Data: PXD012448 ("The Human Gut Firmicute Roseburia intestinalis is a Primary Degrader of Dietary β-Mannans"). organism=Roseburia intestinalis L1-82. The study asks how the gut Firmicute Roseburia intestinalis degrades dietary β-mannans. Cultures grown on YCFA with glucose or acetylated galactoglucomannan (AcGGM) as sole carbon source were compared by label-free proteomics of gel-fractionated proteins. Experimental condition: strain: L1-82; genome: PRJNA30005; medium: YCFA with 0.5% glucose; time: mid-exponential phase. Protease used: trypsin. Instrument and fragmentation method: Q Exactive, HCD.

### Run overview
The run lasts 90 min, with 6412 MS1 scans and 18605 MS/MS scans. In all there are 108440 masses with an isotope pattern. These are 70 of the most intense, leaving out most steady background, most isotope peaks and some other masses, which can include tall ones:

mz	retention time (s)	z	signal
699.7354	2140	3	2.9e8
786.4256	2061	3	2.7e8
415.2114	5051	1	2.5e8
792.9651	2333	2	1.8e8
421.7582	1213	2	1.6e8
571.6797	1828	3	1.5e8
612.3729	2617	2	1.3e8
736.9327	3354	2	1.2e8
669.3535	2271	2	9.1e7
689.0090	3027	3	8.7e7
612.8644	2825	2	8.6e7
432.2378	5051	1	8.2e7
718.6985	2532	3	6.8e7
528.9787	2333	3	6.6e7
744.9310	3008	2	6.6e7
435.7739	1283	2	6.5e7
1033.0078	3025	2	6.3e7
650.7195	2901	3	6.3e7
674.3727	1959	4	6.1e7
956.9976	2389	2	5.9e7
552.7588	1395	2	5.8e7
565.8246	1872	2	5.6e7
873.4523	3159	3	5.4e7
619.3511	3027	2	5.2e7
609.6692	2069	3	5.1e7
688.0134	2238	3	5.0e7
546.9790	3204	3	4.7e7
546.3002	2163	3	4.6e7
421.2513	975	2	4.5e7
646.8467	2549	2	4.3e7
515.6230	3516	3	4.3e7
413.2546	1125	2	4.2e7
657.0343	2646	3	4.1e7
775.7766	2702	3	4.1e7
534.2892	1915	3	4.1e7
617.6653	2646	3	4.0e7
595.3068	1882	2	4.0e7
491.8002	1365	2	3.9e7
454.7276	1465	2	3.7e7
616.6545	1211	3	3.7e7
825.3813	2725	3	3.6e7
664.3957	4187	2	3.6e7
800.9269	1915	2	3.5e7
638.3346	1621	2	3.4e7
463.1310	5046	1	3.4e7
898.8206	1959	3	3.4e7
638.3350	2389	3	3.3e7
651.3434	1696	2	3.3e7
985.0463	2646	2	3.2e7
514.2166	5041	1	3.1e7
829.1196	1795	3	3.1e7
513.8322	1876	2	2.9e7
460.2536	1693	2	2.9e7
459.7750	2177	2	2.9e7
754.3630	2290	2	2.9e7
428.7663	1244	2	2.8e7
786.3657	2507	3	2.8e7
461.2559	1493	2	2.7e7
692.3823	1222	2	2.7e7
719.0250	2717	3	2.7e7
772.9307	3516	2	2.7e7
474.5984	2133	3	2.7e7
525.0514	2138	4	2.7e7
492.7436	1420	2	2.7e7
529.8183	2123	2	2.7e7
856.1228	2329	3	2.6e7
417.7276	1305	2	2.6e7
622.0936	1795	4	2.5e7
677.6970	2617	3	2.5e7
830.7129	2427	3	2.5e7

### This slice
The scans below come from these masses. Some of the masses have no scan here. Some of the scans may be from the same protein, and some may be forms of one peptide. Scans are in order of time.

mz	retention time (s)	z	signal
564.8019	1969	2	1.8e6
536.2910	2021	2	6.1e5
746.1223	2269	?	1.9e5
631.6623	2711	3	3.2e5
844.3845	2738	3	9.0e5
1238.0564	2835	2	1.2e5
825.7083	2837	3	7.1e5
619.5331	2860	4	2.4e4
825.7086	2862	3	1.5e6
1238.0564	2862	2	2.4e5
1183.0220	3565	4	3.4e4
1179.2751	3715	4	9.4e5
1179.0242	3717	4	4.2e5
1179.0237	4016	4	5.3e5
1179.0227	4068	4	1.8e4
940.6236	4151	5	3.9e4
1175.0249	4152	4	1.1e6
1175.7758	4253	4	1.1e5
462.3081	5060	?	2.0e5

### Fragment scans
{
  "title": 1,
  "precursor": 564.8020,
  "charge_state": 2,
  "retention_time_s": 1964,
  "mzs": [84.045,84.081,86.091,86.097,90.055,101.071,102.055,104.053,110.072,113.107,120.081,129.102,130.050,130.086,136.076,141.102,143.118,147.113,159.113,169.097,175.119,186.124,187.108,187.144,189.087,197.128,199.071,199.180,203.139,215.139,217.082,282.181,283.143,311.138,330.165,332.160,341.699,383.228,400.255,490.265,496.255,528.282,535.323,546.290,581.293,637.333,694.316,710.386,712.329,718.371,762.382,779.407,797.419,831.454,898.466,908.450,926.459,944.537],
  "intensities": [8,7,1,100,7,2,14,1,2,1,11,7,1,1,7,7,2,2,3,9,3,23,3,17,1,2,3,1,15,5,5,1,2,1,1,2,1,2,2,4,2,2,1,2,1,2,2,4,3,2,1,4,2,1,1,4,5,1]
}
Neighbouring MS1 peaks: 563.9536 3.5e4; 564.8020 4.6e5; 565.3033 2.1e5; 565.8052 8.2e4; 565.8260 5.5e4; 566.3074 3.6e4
ID: TIK[Carbamidomethyl]YFSELA
Conf.: 90%
Peak identities: {"Imm-E-18": 84.045, "Imm-L/I": 86.097, "y1": 90.055, "Imm-E": 102.055, "Imm-F": 120.081, "Imm-Y": 136.076, "a2": 187.144, "int(SE-28)": 189.087, "b2-18": 197.128, "int(SE-18)": 199.071, "y2": 203.139, "b2": 215.139, "int(SE)": 217.082, "int(YF-28)": 283.143, "int(YF)": 311.138, "int(SEL)": 330.165, "b3-17": 383.228, "b3": 400.255, "int(K[Carbamidomethyl]YF)": 496.255, "b4-17": 546.290, "b5": 710.386, "b6-18": 779.407, "b6": 797.419, "a7": 898.466, "b7-18": 908.450, "b7": 926.459}

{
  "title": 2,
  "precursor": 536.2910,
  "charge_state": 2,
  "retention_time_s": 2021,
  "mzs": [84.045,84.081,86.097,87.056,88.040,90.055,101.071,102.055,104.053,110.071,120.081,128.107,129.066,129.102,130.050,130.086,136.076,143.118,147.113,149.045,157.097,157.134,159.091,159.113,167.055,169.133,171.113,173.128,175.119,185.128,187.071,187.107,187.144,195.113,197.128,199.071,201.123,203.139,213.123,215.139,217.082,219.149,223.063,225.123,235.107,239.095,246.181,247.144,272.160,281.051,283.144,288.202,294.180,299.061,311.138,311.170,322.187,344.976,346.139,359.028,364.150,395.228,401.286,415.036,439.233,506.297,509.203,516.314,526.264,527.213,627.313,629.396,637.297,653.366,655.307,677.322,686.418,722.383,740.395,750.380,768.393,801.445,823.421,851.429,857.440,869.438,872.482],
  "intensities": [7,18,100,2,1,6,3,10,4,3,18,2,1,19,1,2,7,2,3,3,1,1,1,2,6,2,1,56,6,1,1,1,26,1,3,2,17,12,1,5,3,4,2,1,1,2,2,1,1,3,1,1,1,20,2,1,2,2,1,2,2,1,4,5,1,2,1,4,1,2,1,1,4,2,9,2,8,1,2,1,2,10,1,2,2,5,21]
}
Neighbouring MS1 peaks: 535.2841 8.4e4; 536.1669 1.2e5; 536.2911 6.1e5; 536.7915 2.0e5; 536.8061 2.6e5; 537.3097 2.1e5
Relative to scan 1, this peptide measures about 57.02 Da lighter. The peaks in common include scan 1's b2, y1 and y2. Shifted by that mass: that scan's b5 to 653.366, b6 to 740.395, b7 to 869.438.
ID: TIKYFSELA
Conf.: 99%
Peak identities: {"Imm-E-18": 84.045, "Imm-K-17": 84.081, "Imm-L/I": 86.097, "y1": 90.055, "Imm-E": 102.055, "Imm-F": 120.081, "Imm-Y": 136.076, "y2-18": 185.128, "a2": 187.144, "b2-18": 197.128, "y2": 203.139, "b2": 215.139, "int(FSE-18)": 346.139, "int(FSE)": 364.150, "int(KYF)": 439.233, "b4": 506.297, "int(KYFS)": 526.264, "int(YFSE)": 527.213, "b5": 653.366, "b6-18": 722.383, "b6": 740.395, "b7-18": 851.429, "y7": 857.440, "b7": 869.438}

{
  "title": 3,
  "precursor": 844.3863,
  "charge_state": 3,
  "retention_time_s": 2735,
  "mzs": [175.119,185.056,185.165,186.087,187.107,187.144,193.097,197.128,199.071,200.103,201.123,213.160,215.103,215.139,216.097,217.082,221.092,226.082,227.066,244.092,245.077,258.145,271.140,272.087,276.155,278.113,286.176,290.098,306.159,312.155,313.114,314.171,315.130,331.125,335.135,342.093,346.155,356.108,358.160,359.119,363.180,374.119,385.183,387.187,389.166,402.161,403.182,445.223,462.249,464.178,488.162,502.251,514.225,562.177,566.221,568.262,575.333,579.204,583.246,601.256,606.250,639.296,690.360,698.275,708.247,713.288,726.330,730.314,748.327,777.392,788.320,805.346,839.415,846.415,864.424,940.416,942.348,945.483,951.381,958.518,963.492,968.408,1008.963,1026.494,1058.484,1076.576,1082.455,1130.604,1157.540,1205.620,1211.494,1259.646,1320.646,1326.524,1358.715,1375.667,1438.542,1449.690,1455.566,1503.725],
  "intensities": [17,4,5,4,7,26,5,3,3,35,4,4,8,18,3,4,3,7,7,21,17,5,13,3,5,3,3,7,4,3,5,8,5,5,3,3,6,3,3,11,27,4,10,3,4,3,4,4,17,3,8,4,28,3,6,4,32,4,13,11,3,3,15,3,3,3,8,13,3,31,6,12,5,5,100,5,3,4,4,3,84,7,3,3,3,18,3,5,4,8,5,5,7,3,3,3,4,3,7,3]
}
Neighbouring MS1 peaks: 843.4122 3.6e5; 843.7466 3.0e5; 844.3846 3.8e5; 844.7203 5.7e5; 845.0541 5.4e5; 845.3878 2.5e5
ID: [Carbamidomethyl]-AAANESFGYNEDEIVSSDIVGMR
Conf.: 75%
Peak identities: {"y1": 175.119, "int(IV-28)": 185.165, "int(AN)": 186.087, "int(VS)": 187.107, "int(GY-28)": 193.097, "int(ES-18)": 199.071, "b2": 200.103, "int(IV)": 213.160, "int(NE-28)": 216.097, "int(ES)": 217.082, "int(GY)": 221.092, "int(NE-18)": 226.082, "int(ED-18)": 227.066, "int(NE)": 244.092, "int(ED)": 245.077, "b3": 271.140, "int(SSD-18)": 272.087, "int(YN)": 278.113, "int(SSD)": 290.098, "y2": 306.159, "int(NES-18)": 313.114, "int(ANE)": 315.130, "int(NES)": 331.125, "int(GYN)": 335.135, "y3-17": 346.155, "int(EDE-18)": 356.108, "int(DEI)": 358.160, "int(NED)": 359.119, "y3": 363.180, "int(EDE)": 374.119, "b4": 385.183, "int(VSSD)": 389.166, "int(ANES)": 402.161, "int(SSDI)": 403.182, "y4-17": 445.223, "y4": 462.249, "int(GYNE)": 464.178, "int(NEDE)": 488.162, "b5": 514.225, "y5": 575.333, "b6-18": 583.246, "b6": 601.256, "y6": 690.360, "b7-18": 730.314, "b7": 748.327, "y7": 777.392, "b8-17": 788.320, "b8": 805.346, "y8-18": 846.415, "y8": 864.424, "a9": 940.416, "y9-18": 945.483, "b9-17": 951.381, "y9": 963.492, "b9": 968.408, "y10": 1076.576, "b10": 1082.455, "y11": 1205.620, "b11": 1211.494, "y12": 1320.646, "b12": 1326.524, "b13-17": 1438.542, "y13": 1449.690, "b13": 1455.566}

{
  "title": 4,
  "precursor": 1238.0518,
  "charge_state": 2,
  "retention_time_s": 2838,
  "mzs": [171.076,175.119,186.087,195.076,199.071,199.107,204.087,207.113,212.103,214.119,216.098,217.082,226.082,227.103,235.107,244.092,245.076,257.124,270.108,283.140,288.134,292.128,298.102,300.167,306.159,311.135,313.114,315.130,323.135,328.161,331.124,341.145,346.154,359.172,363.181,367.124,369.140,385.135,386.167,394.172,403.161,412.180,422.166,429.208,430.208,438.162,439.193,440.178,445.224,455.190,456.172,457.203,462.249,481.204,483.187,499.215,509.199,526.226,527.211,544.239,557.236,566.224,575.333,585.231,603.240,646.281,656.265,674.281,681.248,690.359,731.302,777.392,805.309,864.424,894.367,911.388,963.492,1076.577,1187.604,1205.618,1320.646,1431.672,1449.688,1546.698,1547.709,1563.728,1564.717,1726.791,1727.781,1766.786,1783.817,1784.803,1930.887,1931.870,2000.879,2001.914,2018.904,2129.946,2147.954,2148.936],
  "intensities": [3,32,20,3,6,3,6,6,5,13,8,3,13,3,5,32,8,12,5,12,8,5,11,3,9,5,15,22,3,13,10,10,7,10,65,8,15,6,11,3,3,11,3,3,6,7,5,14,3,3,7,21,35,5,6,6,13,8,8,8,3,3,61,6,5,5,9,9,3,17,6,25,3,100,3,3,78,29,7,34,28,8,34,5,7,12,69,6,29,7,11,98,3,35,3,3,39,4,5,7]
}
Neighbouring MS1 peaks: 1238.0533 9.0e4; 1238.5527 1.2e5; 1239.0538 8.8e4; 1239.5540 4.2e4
ID: AAANESFGYN[Deamidated]EDEIVSSDIVGMR
Conf.: 98%
Peak identities: {"y1": 175.119, "int(AN)": 186.087, "int(ES-18)": 199.071, "int(SF-28)": 207.113, "b3": 214.119, "int(NE-28)": 216.098, "int(ES)": 217.082, "int(NE-18)": 226.082, "int(SF)": 235.107, "int(NE)": 244.092, "int(N[Deamidated]E)": 245.076, "int(AAN)": 257.124, "int(SFG)": 292.128, "a4": 300.167, "y2": 306.159, "b4-17": 311.135, "int(NES-18)": 313.114, "int(ANE)": 315.130, "b4": 328.161, "int(NES)": 331.124, "y3-17": 346.154, "y3": 363.181, "int(AANE)": 386.167, "a5": 429.208, "b5-18": 439.193, "b5-17": 440.178, "y4-17": 445.224, "int(SFGY)": 455.190, "b5": 457.203, "y4": 462.249, "int(FGYN[Deamidated])": 483.187, "b6-18": 526.226, "b6-17": 527.211, "b6": 544.239, "y5": 575.333, "b7-17": 674.281, "y6": 690.359, "b8-17": 731.302, "y7": 777.392, "y8": 864.424, "b9-17": 894.367, "b9": 911.388, "y9": 963.492, "y10": 1076.577, "y11-18": 1187.604, "y11": 1205.618, "y12": 1320.646, "y13-18": 1431.672, "y13": 1449.688, "y14-18": 1546.698, "y14-18 M+1": 1547.709, "y14": 1564.717, "y15": 1727.781, "y16-18": 1766.786, "y16": 1784.803, "y17": 1931.870, "y18-18": 2000.879, "y18": 2018.904, "y19-18": 2129.946, "y19": 2147.954}

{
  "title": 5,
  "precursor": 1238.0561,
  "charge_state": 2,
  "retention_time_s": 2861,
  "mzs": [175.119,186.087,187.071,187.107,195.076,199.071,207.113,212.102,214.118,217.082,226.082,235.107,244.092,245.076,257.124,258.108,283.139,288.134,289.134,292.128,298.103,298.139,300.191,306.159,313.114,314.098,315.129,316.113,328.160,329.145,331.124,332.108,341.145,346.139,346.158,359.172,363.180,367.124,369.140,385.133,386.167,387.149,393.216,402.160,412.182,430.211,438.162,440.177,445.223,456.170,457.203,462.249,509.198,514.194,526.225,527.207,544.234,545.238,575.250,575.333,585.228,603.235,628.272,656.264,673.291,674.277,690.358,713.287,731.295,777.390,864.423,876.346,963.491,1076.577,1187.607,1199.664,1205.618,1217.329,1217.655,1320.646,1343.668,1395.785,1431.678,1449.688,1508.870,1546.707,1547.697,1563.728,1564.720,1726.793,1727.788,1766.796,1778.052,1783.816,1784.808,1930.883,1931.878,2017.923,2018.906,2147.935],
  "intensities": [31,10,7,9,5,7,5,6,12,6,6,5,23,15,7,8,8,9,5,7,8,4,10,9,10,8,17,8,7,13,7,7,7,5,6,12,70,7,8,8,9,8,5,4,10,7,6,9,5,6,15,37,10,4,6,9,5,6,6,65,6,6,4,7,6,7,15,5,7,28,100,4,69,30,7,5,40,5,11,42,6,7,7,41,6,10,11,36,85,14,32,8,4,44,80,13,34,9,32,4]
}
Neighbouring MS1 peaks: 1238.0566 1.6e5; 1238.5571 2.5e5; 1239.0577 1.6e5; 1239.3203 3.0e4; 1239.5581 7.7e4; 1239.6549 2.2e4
Same precursor as scan 4 and at about the same time. Shared peaks include that scan's y12, y13, y14, y15, y16, y17, y18 and y19.
ID: AAANESFGYN[Deamidated]EDEIVSSDIVGMR
Conf.: 80%
Next best: AAANESFGYNEDEIVSSDIVGMR selected as M+1 (prob. 10%)
Deamidation and a 13C precursor both add about 1 Da.
Peak identities, taking the likeliest candidate: {"y1": 175.119, "int(AN)": 186.087, "int(VS)": 187.107, "int(ES-18)": 199.071, "int(SF-28)": 207.113, "b3": 214.118, "int(ES)": 217.082, "int(NE-18)": 226.082, "int(SF)": 235.107, "int(NE)": 244.092, "int(N[Deamidated]E)": 245.076, "int(AAN)": 257.124, "y2-17": 289.134, "int(SFG)": 292.128, "int(IVS)": 300.191, "y2": 306.159, "int(NES-18)": 313.114, "int(ANE)": 315.129, "b4": 328.160, "int(NES)": 331.124, "y3-17": 346.158, "y3": 363.180, "int(AANE)": 386.167, "int(ANES)": 402.160, "b5-17": 440.177, "y4-17": 445.223, "b5": 457.203, "y4": 462.249, "b6-18": 526.225, "b6-17": 527.207, "b6": 544.234, "y5": 575.333, "b7-18": 673.291, "b7-17": 674.277, "y6": 690.358, "b8-17": 731.295, "y7": 777.390, "y8": 864.423, "y9": 963.491, "y10": 1076.577, "y11-18": 1187.607, "y11": 1205.618, "y12": 1320.646, "y13-18": 1431.678, "y13": 1449.688, "y14-18": 1546.707, "y14-17": 1547.697, "y14": 1564.720, "y15": 1727.788, "y16-18": 1766.796, "y16": 1784.808, "y17": 1931.878, "y18": 2018.906, "y19": 2147.935}

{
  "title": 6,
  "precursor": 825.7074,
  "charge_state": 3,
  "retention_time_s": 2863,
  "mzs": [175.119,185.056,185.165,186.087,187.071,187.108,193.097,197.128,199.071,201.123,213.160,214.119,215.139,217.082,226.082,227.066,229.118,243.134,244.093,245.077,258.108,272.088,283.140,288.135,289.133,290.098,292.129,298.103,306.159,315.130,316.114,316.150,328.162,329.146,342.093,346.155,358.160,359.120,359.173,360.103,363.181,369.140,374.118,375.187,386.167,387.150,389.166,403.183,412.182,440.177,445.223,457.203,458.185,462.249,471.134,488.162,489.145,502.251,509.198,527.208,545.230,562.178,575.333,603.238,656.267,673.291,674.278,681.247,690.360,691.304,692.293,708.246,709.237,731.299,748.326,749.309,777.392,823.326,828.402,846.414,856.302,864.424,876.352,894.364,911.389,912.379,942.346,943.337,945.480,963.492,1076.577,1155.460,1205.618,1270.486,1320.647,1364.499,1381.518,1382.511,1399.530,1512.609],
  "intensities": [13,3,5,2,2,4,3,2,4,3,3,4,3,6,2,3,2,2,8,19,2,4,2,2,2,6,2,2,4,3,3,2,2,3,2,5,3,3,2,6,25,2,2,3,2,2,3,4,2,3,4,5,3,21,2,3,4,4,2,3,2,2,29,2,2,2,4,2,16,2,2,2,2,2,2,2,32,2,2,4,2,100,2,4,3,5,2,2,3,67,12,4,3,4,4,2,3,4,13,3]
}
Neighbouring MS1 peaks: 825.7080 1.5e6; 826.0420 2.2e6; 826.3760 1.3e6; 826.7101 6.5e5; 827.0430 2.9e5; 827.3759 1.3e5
The same neutral mass as scan 4, in a different charge state and at about the same time. A modification may sit on another residue here, which would move the fragments between the two sites. The peaks in common include that scan's y5, y6, y7, y8, y9, y10, y11 and y12.
ID: AAAN[Deamidated]ESFGYNEDEIVSSDIVGMR
Conf.: 85%
Peak identities: {"y1": 175.119, "int(IV-28)": 185.165, "int(AN[Deamidated])": 187.071, "int(VS)": 187.108, "int(ES-18)": 199.071, "int(DI-28)": 201.123, "int(IV)": 213.160, "b3": 214.119, "int(EI-28)": 215.139, "int(ES)": 217.082, "int(NE-18)": 226.082, "int(N[Deamidated]E-18)": 227.066, "int(DI)": 229.118, "int(EI)": 243.134, "int(NE)": 244.093, "int(N[Deamidated]E)": 245.077, "int(AAN[Deamidated])": 258.108, "int(SSD-18)": 272.088, "y2-17": 289.133, "int(SSD)": 290.098, "int(SFG)": 292.129, "int(AN[Deamidated]E-18)": 298.103, "y2": 306.159, "int(AN[Deamidated]E)": 316.114, "int(SDI)": 316.150, "b4": 329.146, "y3-17": 346.155, "int(DEI)": 358.160, "int(NED)": 359.120, "y3": 363.181, "int(EDE)": 374.118, "int(AAN[Deamidated]E)": 387.150, "int(VSSD)": 389.166, "int(SSDI)": 403.183, "b5-18": 440.177, "y4-17": 445.223, "b5": 458.185, "y4": 462.249, "int(NEDE)": 488.162, "b6-18": 527.208, "y5": 575.333, "b7-18": 674.278, "y6": 690.360, "b7": 692.293, "b8-18": 731.299, "b8": 749.309, "y7": 777.392, "y8-18": 846.414, "y8": 864.424, "b9-18": 894.364, "b9": 912.379, "y9-18": 945.480, "y9": 963.492, "y10": 1076.577, "b11": 1155.460, "y11": 1205.618, "b12": 1270.486, "y12": 1320.647, "b13-18": 1381.518, "b13-17": 1382.511, "b13": 1399.530, "b14": 1512.609}

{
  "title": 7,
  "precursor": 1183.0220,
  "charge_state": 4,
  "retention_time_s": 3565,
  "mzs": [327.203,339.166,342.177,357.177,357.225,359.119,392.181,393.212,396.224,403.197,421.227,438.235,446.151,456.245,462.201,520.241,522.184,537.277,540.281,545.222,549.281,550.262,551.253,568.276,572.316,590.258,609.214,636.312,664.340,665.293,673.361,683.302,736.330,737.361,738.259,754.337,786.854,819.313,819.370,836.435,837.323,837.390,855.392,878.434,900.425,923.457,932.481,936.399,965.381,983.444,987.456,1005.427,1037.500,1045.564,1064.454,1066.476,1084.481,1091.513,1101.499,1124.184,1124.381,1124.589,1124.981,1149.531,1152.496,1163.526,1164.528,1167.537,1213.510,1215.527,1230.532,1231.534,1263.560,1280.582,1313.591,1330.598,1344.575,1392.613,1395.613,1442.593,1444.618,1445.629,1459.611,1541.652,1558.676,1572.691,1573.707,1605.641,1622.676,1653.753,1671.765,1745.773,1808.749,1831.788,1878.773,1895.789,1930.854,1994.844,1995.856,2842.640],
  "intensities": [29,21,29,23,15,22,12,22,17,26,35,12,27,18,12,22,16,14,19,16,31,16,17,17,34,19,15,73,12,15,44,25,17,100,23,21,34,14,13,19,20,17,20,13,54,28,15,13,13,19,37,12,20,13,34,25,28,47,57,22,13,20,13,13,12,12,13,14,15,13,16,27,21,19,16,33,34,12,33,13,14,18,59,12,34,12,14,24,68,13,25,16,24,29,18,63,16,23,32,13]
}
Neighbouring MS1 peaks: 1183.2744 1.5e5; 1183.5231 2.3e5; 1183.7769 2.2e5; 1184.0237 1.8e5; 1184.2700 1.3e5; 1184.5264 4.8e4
ID: YGSLFDATQTM[Oxidation]VNQVSDDQYEVQVVSWYDNENSYTSQM[Oxidation]VR
Conf.: 99%
Peak identities: {"int(VQV)": 327.203, "int(EVQ-18)": 339.166, "int(VNQ)": 342.177, "int(EVQ)": 357.177, "y3-64": 357.225, "int(DDQ)": 359.119, "int(YEV)": 392.181, "b4-18": 403.197, "y3": 421.227, "int(SDDQ)": 446.151, "int(EVQV)": 456.245, "int(TM[Oxidation]VN)": 462.201, "int(QYEV)": 520.241, "int(DDQY)": 522.184, "a5": 540.281, "y4": 549.281, "b5-18": 550.262, "y9(2+)": 551.253, "b5": 568.276, "y5-64": 572.316, "y5": 636.312, "b6-18": 665.293, "y6-64": 673.361, "b6": 683.302, "b7-18": 736.330, "y6": 737.361, "b7": 754.337, "b8": 855.392, "y7": 900.425, "y8-64": 923.457, "b9": 983.444, "y8": 987.456, "y9-64": 1037.500, "b10-18": 1066.476, "b10": 1084.481, "y9": 1101.499, "b11-64": 1167.537, "b11-18": 1213.510, "y10": 1230.532, "b11": 1231.534, "y11-64": 1280.582, "b12": 1330.598, "y11": 1344.575, "y12-64": 1395.613, "y12-17": 1442.593, "y12": 1459.611, "y13-64": 1558.676, "b14": 1572.691, "b14 M+1": 1573.707, "y13-17": 1605.641, "y13": 1622.676, "b15-18": 1653.753, "b15": 1671.765, "y14": 1808.749, "y15-64": 1831.788, "y15-17": 1878.773, "y15": 1895.789, "y16-64": 1930.854, "y16": 1994.844, "y16 M+1": 1995.856}

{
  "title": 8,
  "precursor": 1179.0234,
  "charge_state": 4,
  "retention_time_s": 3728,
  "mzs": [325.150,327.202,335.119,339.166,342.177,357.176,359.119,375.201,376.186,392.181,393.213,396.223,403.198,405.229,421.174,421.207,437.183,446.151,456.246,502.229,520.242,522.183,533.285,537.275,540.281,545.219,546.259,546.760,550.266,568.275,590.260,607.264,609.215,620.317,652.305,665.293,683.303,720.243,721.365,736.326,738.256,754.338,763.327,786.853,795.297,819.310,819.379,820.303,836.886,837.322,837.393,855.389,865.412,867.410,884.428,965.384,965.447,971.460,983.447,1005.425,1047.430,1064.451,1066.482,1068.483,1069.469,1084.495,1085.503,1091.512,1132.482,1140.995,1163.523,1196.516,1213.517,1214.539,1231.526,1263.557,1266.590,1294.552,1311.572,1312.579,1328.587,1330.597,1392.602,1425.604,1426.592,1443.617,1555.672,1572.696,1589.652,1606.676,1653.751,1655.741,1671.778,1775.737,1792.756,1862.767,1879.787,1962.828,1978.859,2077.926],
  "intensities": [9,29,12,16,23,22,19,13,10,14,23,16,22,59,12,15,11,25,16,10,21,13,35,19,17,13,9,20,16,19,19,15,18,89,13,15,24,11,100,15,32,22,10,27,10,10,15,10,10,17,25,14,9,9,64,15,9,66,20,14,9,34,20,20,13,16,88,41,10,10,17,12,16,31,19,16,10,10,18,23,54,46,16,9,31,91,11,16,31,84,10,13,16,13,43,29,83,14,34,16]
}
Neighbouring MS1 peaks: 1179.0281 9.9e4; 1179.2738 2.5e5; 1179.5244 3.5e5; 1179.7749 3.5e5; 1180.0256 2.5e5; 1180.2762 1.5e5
Compared with scan 7, this peptide measures about 15.99 Da lighter. The peaks in common include that scan's b7, b8, b9, b10, b11, b12, b14 and b15. Shifted by that mass: scan 7's y3 to 405.229, y4 to 533.285, y5 to 620.317, y6 to 721.365, y7 to 884.428.
ID: YGSLFDATQTM[Oxidation]VNQVSDDQYEVQVVSWYDNENSYTSQMVR
Conf.: 99%
Peak identities: {"int(VQV)": 327.202, "int(EVQ-18)": 339.166, "int(VNQ)": 342.177, "int(EVQ)": 357.176, "int(DDQ)": 359.119, "int(LFD)": 376.186, "int(YEV)": 392.181, "a4": 393.213, "b4-18": 403.198, "y3": 405.229, "int(QYE)": 421.174, "b4": 421.207, "int(SWY)": 437.183, "int(SDDQ)": 446.151, "int(EVQV)": 456.246, "int(QYEV)": 520.242, "int(DDQY)": 522.183, "y4": 533.285, "a5": 540.281, "b5-18": 550.266, "b5": 568.275, "y5": 620.317, "b6-18": 665.293, "b6": 683.303, "y6": 721.365, "b7-18": 736.326, "b7": 754.338, "b8": 855.389, "y7-17": 867.410, "y7": 884.428, "y8": 971.460, "b9": 983.447, "b10-18": 1066.482, "y9-17": 1068.483, "b10": 1084.495, "y9": 1085.503, "b11-18": 1213.517, "y10": 1214.539, "b11": 1231.526, "b12-64": 1266.590, "y11-17": 1311.572, "b12-18": 1312.579, "y11": 1328.587, "b12": 1330.597, "y12-18": 1425.604, "y12-17": 1426.592, "y12": 1443.617, "b14-17": 1555.672, "b14": 1572.696, "y13-17": 1589.652, "y13": 1606.676, "b15-18": 1653.751, "b15": 1671.778, "y14-17": 1775.737, "y14": 1792.756, "y15-17": 1862.767, "y15": 1879.787, "y16": 1978.859, "y17": 2077.926}

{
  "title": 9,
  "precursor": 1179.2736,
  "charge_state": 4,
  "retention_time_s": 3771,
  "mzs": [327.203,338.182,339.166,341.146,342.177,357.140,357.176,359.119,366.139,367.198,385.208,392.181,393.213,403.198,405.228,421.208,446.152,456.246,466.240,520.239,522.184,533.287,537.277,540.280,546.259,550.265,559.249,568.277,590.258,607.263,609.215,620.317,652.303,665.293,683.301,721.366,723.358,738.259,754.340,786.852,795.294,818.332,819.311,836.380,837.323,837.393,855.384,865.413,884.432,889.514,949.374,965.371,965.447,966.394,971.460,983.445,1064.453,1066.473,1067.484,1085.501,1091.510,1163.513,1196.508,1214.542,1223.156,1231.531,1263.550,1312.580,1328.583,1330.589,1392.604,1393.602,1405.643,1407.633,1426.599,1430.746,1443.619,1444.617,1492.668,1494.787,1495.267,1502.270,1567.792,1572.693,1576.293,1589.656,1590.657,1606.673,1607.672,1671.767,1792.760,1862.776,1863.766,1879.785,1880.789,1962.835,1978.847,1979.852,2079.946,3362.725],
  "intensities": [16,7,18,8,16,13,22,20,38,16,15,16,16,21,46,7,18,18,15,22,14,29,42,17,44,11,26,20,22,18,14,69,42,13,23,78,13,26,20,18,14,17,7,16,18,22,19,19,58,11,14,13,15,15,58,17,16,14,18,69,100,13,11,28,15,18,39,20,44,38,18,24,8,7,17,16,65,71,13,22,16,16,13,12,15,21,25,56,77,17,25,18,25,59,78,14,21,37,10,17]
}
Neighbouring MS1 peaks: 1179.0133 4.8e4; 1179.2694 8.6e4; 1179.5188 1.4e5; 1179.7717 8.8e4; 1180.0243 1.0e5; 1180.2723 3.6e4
ID: YGSLFDATQTM[Oxidation]VNQVSDDQYEVQVVSWYDNENSYTSQMVR selected as M+1
Conf.: 80%
Next best: YGSLFDATQTM[Oxidation]VNQVSDDQ[Deamidated]YEVQVVSWYDNENSYTSQMVR (prob. 10%); YGSLFDATQTM[Oxidation]VNQVSDDQYEVQ[Deamidated]VVSWYDNENSYTSQMVR (prob. 5%)
Deamidation and a 13C precursor both add about 1 Da.
Peak identities, taking the likeliest candidate: {"int(VQV)": 327.203, "int(EVQ-18)": 339.166, "int(VNQ)": 342.177, "int(EVQ)": 357.176, "int(DDQ)": 359.119, "int(YEV)": 392.181, "a4": 393.213, "b4-18": 403.198, "y3": 405.228, "b4": 421.208, "int(SDDQ)": 446.152, "int(EVQV)": 456.246, "int(QYEV)": 520.239, "int(DDQY)": 522.184, "y4": 533.287, "a5": 540.280, "b5-18": 550.265, "b5": 568.277, "y5": 620.317, "b6-18": 665.293, "b6": 683.301, "y6": 721.366, "b7": 754.340, "b8": 855.384, "y7": 884.432, "b9-18": 965.447, "y8": 971.460, "b9": 983.445, "b10-18": 1066.473, "b10-18 M+1": 1067.484, "y9": 1085.501, "y10": 1214.542, "b11": 1231.531, "b12-18": 1312.580, "y11": 1328.583, "b12": 1330.589, "y12-17": 1426.599, "y12": 1443.619, "b13": 1444.617, "b14": 1572.693, "y13-17": 1589.656, "y13-17 M+1": 1590.657, "y13": 1606.673, "y13 M+1": 1607.672, "b15": 1671.767, "y14": 1792.760, "y15-17": 1862.776, "y15-17 M+1": 1863.766, "y15": 1879.785, "y15 M+1": 1880.789, "y16": 1978.847, "y16 M+1": 1979.852}

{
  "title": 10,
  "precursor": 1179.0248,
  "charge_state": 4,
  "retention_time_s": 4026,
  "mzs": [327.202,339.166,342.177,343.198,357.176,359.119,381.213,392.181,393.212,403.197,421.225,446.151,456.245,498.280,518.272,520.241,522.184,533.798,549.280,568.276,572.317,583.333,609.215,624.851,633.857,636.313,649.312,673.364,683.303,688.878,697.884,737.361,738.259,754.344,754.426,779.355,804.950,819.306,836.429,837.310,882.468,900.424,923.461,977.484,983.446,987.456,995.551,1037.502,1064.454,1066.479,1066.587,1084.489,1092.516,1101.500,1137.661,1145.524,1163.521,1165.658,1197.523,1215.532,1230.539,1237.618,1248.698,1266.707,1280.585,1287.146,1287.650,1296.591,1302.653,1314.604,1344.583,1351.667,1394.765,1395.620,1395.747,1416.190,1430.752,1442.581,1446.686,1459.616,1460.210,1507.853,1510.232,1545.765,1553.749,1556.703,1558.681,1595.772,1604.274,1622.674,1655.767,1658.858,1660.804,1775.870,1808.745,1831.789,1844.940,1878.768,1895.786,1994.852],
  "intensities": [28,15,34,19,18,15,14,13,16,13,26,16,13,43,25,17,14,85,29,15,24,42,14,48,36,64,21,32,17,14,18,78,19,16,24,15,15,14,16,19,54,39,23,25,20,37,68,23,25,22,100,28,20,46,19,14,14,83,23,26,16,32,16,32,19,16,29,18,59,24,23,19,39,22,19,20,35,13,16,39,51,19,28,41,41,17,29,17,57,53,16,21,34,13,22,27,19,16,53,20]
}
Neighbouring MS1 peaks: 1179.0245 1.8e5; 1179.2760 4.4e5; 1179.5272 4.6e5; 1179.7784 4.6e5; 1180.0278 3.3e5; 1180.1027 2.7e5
Same precursor as scan 8, but 5 min later. A modification may sit on another residue here, which would move the fragments between the two sites. Recurring here: that scan's b5, b6, b7, b9 and b10.
ID: YGSLFDATQTMVNQVSDDQYEVQVVSWYDNENSYTSQM[Oxidation]VR
Conf.: 99%
Peak identities: {"int(VQV)": 327.202, "int(EVQ-18)": 339.166, "int(VNQ)": 342.177, "int(EVQ)": 357.176, "int(DDQ)": 359.119, "int(YEV)": 392.181, "b4-18": 403.197, "y3": 421.225, "int(SDDQ)": 446.151, "int(EVQV)": 456.245, "int(QYEV)": 520.241, "int(DDQY)": 522.184, "y4": 549.280, "b5": 568.276, "y5-64": 572.317, "y5": 636.313, "y6-64": 673.364, "b6": 683.303, "y6": 737.361, "b7": 754.344, "y7-64": 836.429, "y7": 900.424, "y8-64": 923.461, "b9": 983.446, "y8": 987.456, "y9-64": 1037.502, "b10-18": 1066.479, "b10": 1084.489, "y9": 1101.500, "b11-18": 1197.523, "b11": 1215.532, "y10": 1230.539, "y11-64": 1280.585, "b12-18": 1296.591, "b12": 1314.604, "y11": 1344.583, "y12-64": 1395.620, "y12-17": 1442.581, "y12": 1459.616, "b14": 1556.703, "y13-64": 1558.681, "y13": 1622.674, "b15": 1655.767, "y14": 1808.745, "y15-64": 1831.789, "y15-17": 1878.768, "y15": 1895.786, "y16": 1994.852}

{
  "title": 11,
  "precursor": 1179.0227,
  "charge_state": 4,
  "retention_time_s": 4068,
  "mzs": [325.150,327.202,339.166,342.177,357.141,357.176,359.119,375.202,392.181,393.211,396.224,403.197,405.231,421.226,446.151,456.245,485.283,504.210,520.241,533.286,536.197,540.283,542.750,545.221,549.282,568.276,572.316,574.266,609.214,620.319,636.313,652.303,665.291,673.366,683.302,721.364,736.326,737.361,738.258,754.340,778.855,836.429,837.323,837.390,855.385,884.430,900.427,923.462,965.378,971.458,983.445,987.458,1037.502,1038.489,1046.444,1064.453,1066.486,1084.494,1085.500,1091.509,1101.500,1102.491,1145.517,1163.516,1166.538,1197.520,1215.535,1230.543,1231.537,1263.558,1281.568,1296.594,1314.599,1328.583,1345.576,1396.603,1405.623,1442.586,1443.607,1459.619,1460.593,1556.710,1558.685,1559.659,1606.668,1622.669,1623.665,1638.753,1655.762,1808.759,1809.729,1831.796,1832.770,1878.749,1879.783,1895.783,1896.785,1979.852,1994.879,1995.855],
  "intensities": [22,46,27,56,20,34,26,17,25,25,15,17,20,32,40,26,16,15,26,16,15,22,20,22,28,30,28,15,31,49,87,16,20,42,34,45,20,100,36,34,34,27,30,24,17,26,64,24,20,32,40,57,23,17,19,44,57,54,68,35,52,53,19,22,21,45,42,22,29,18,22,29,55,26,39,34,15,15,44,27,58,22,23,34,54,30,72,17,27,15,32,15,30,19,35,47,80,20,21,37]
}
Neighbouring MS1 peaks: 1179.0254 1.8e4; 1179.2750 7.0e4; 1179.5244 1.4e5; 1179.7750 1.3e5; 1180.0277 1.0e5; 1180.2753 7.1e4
The same precursor as scan 8, but 6 min later. A modification may sit on another residue here, which would move the fragments between the two sites. The peaks in common include that scan's b5, b6, b7, b8, b9 and b10.
ID: YGSLFDATQTMVNQVSDDQYEVQVVSWYDNENSYTSQM[Oxidation]VR
Conf.: 98%
Peak identities: {"int(VQV)": 327.202, "int(EVQ-18)": 339.166, "int(VNQ)": 342.177, "int(EVQ)": 357.176, "int(DDQ)": 359.119, "int(YEV)": 392.181, "b4-18": 403.197, "y3": 421.226, "int(SDDQ)": 446.151, "int(EVQV)": 456.245, "y4-64": 485.283, "int(QYEV)": 520.241, "int(DQYE)": 536.197, "a5": 540.283, "y4": 549.282, "b5": 568.276, "y5-64": 572.316, "y5": 636.313, "b6-18": 665.291, "y6-64": 673.366, "b6": 683.302, "b7-18": 736.326, "y6": 737.361, "b7": 754.340, "y7-64": 836.429, "b8": 855.385, "y7": 900.427, "y8-64": 923.462, "b9": 983.445, "y8": 987.458, "y9-64": 1037.502, "b10-18": 1066.486, "b10": 1084.494, "b10 M+1": 1085.500, "y9": 1101.500, "y18-18(2+)": 1102.491, "y10-64": 1166.538, "b11-18": 1197.520, "b11": 1215.535, "y10": 1230.543, "y10 M+1": 1231.537, "b12-18": 1296.594, "b12": 1314.599, "y12-17": 1442.586, "y12": 1459.619, "b14": 1556.710, "y13-64": 1558.685, "y13": 1622.669, "b15-17": 1638.753, "b15": 1655.762, "y14": 1808.759, "y15-64": 1831.796, "y15-17": 1878.749, "y15": 1895.783, "y15 M+1": 1896.785}

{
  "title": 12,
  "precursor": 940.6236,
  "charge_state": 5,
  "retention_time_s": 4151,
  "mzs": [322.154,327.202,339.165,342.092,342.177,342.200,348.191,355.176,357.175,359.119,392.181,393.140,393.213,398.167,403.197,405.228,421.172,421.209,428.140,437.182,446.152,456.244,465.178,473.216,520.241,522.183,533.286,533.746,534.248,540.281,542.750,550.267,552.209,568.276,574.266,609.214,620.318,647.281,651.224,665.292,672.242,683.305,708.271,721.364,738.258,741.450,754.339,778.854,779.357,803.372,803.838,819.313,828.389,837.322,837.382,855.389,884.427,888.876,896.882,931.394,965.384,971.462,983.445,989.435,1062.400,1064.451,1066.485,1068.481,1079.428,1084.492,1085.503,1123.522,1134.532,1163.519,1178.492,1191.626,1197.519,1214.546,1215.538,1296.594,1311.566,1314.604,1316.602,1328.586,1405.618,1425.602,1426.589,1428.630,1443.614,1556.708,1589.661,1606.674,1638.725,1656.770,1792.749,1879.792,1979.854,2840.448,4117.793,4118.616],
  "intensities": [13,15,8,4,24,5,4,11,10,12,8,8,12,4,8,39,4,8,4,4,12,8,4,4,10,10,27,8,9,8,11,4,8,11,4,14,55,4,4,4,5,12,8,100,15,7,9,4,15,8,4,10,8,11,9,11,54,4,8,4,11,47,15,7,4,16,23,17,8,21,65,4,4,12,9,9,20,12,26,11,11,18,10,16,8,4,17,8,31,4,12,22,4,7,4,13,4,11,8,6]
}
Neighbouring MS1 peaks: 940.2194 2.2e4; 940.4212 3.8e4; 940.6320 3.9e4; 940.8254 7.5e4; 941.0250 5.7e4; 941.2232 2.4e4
ID: YGSLFDATQTMVNQVSDDQYEVQVVSWYDNENSYTSQMVR selected as M+2
Conf.: 95%
Peak identities: {"int(VQV)": 327.202, "int(EVQ-18)": 339.165, "int(VNQ)": 342.177, "int(SLF)": 348.191, "int(EVQ)": 357.175, "int(DDQ)": 359.119, "int(YEV)": 392.181, "int(YDN)": 393.140, "a4": 393.213, "b4-18": 403.197, "y3": 405.228, "int(QYE)": 421.172, "b4": 421.209, "int(SWY)": 437.182, "int(SDDQ)": 446.152, "int(EVQV)": 456.244, "int(WYD)": 465.178, "int(MVNQ)": 473.216, "int(QYEV)": 520.241, "int(DDQY)": 522.183, "y4": 533.286, "y9-18(2+)": 534.248, "a5": 540.281, "b5-18": 550.267, "int(SWYD)": 552.209, "b5": 568.276, "y5": 620.318, "b6-18": 665.292, "b6": 683.305, "y6": 721.364, "b7": 754.339, "y13(2+)": 803.838, "b8-18": 837.382, "b8": 855.389, "y7": 884.427, "y14(2+)": 896.882, "y15-18(2+)": 931.394, "y8": 971.462, "b9": 983.445, "b10-18": 1066.485, "y9-17": 1068.481, "b10": 1084.492, "y9": 1085.503, "b11-18": 1197.519, "y10": 1214.546, "b11": 1215.538, "b12-18": 1296.594, "y11-17": 1311.566, "b12": 1314.604, "y11": 1328.586, "y12-18": 1425.602, "y12-17": 1426.589, "y12": 1443.614, "b14": 1556.708, "y13-17": 1589.661, "y13": 1606.674, "y14": 1792.749, "y15": 1879.792}

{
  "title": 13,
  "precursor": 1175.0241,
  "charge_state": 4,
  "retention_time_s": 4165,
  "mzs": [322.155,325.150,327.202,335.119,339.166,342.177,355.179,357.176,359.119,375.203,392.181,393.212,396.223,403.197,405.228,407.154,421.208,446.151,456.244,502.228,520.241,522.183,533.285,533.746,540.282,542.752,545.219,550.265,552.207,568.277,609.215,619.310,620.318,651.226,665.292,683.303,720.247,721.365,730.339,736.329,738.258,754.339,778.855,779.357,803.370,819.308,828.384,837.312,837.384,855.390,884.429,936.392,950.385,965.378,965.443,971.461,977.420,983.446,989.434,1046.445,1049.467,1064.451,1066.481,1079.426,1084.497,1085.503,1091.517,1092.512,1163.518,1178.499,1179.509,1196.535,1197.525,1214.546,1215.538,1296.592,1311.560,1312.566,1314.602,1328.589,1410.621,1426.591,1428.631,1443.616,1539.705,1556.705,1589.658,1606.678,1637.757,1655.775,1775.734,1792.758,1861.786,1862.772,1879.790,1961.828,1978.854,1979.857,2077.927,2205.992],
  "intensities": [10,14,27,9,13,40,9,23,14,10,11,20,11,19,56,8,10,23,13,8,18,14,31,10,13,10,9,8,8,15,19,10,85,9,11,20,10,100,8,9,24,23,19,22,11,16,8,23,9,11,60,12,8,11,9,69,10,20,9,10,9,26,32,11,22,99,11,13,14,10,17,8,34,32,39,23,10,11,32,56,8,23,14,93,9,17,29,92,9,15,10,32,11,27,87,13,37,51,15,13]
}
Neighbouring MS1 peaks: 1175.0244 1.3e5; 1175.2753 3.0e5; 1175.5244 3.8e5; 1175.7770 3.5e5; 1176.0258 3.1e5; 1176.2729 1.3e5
Compared with scan 11, the neutral mass is about 15.99 Da lighter. Recurring here: scan 11's b7, b8, b9, b10, b11, b12, b14 and b15. Shifted by that mass: scan 11's y3 to 405.228, y4 to 533.285, y5 to 620.318, y6 to 721.365, y7 to 884.429.
ID: YGSLFDATQTMVNQVSDDQYEVQVVSWYDNENSYTSQMVR
Conf.: 99%
Peak identities: {"int(VQV)": 327.202, "int(EVQ-18)": 339.166, "int(VNQ)": 342.177, "int(EVQ)": 357.176, "int(DDQ)": 359.119, "int(YEV)": 392.181, "a4": 393.212, "b4-18": 403.197, "y3": 405.228, "int(DQY)": 407.154, "b4": 421.208, "int(SDDQ)": 446.151, "int(EVQV)": 456.244, "int(QYEV)": 520.241, "int(DDQY)": 522.183, "y4": 533.285, "a5": 540.282, "b5-18": 550.265, "int(SWYD)": 552.207, "b5": 568.277, "y5": 620.318, "b6-18": 665.292, "b6": 683.303, "y6": 721.365, "b7-18": 736.329, "b7": 754.339, "b8-18": 837.384, "b8": 855.390, "y7": 884.429, "b9-18": 965.443, "y8": 971.461, "b9": 983.446, "b10-18": 1066.481, "b10": 1084.497, "y9": 1085.503, "y10-18": 1196.535, "b11-18": 1197.525, "y10": 1214.546, "b11": 1215.538, "b12-18": 1296.592, "y11-17": 1311.560, "y11-17 M+1": 1312.566, "b12": 1314.602, "y11": 1328.589, "y12-17": 1426.591, "y12": 1443.616, "b14": 1556.705, "y13-17": 1589.658, "y13": 1606.678, "b15-18": 1637.757, "b15": 1655.775, "y14-17": 1775.734, "y14": 1792.758, "y15-18": 1861.786, "y15-17": 1862.772, "y15": 1879.790, "y16-17": 1961.828, "y16": 1978.854, "y16 M+1": 1979.857, "y17": 2077.927, "y18": 2205.992}

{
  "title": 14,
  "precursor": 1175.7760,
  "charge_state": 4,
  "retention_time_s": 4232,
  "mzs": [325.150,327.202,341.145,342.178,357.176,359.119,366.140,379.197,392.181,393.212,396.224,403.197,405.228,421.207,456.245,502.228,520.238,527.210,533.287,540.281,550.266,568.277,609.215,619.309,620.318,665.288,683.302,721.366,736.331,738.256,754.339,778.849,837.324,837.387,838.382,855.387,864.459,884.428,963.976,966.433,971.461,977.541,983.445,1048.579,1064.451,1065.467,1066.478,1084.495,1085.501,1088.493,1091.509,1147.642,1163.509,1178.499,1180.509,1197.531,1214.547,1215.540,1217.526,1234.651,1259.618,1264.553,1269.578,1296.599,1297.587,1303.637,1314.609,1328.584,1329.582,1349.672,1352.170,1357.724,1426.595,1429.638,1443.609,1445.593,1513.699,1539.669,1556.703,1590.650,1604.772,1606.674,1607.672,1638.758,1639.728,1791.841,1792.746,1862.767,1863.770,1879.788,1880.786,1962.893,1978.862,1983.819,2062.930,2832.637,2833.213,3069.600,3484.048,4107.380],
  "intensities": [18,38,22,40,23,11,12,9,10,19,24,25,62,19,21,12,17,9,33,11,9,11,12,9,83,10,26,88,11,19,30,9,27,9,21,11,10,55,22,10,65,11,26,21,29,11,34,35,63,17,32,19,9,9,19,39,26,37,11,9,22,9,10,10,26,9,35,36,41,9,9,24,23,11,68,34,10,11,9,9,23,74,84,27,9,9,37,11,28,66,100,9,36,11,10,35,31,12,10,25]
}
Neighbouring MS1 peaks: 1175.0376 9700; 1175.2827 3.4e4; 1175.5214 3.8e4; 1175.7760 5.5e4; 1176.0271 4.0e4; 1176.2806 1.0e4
ID: YGSLFDATQTMVNQVSDDQYEVQVVSWYDNENSYTSQMVR selected as M+3
Conf.: 75%
Next best: YGSLFDATQTMVNQVSDDQ[Deamidated]YEVQVVSWYDNENSYTSQMVR selected as M+2 (prob. 10%); YGSLFDATQTMVNQVSDDQYEVQ[Deamidated]VVSWYDNENSYTSQMVR selected as M+2 (prob. 5%)
Deamidation and a 13C precursor both add about 1 Da.
Peak identities, taking the likeliest candidate: {"int(VQV)": 327.202, "int(VNQ)": 342.178, "int(EVQ)": 357.176, "int(DDQ)": 359.119, "int(YEV)": 392.181, "a4": 393.212, "b4-18": 403.197, "y3": 405.228, "b4": 421.207, "int(EVQV)": 456.245, "int(QYEV)": 520.238, "y4": 533.287, "a5": 540.281, "b5-18": 550.266, "b5": 568.277, "y5": 620.318, "b6-18": 665.288, "b6": 683.302, "y6": 721.366, "b7-18": 736.331, "b7": 754.339, "b8": 855.387, "y7": 884.428, "y8": 971.461, "b9": 983.445, "b10-18": 1066.478, "b10": 1084.495, "y9": 1085.501, "b11-18": 1197.531, "y10": 1214.547, "b11": 1215.540, "b12-18": 1296.599, "b12-17": 1297.587, "b12": 1314.609, "y11": 1328.584, "y11 M+1": 1329.582, "y12-17": 1426.595, "y12": 1443.609, "b14-17": 1539.669, "b14": 1556.703, "y13": 1606.674, "y13 M+1": 1607.672, "b15-17": 1638.758, "y14": 1792.746, "y15-17": 1862.767, "y15-17 M+1": 1863.770, "y15": 1879.788, "y15 M+1": 1880.786, "y16": 1978.862}

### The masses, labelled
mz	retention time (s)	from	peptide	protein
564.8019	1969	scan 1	TIK[Carbamidomethyl]YFSELA	gap
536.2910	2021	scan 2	TIKYFSELA	gap
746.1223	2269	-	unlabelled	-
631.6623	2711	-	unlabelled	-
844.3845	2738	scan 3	[Carbamidomethyl]-AAANESFGYNEDEIVSSDIVGMR (uncertain)	gap, if the peptide is right
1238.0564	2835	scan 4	AAANESFGYN[Deamidated]EDEIVSSDIVGMR	gap
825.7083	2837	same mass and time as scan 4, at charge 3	AAANESFGYN[Deamidated]EDEIVSSDIVGMR	gap
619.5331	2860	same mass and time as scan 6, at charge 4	AAAN[Deamidated]ESFGYNEDEIVSSDIVGMR	gap
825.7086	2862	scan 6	AAAN[Deamidated]ESFGYNEDEIVSSDIVGMR	gap
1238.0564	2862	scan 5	AAANESFGYN[Deamidated]EDEIVSSDIVGMR (uncertain)	gap
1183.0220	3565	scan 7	YGSLFDATQTM[Oxidation]VNQVSDDQYEVQVVSWYDNENSYTSQM[Oxidation]VR	gap
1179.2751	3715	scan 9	YGSLFDATQTM[Oxidation]VNQVSDDQYEVQVVSWYDNENSYTSQMVR selected as M+1 (uncertain)	gap
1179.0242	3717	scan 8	YGSLFDATQTM[Oxidation]VNQVSDDQYEVQVVSWYDNENSYTSQMVR	gap
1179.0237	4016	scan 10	YGSLFDATQTMVNQVSDDQYEVQVVSWYDNENSYTSQM[Oxidation]VR	gap
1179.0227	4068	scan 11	YGSLFDATQTMVNQVSDDQYEVQVVSWYDNENSYTSQM[Oxidation]VR	gap
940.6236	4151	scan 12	YGSLFDATQTMVNQVSDDQYEVQVVSWYDNENSYTSQMVR selected as M+2	gap
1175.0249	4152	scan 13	YGSLFDATQTMVNQVSDDQYEVQVVSWYDNENSYTSQMVR	gap
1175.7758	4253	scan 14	YGSLFDATQTMVNQVSDDQYEVQVVSWYDNENSYTSQMVR selected as M+3 (uncertain)	gap
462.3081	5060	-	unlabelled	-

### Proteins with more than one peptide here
- Scans 1, 2, 4, 5, 6, 7, 8, 9, 10, 11, 12, 13 and 14: 3 peptides of Glyceraldehyde-3-phosphate dehydrogenase (gap, C7GDN3). These scans cover residues 267-338 of its 338 residues. Scan 3 may belong here too.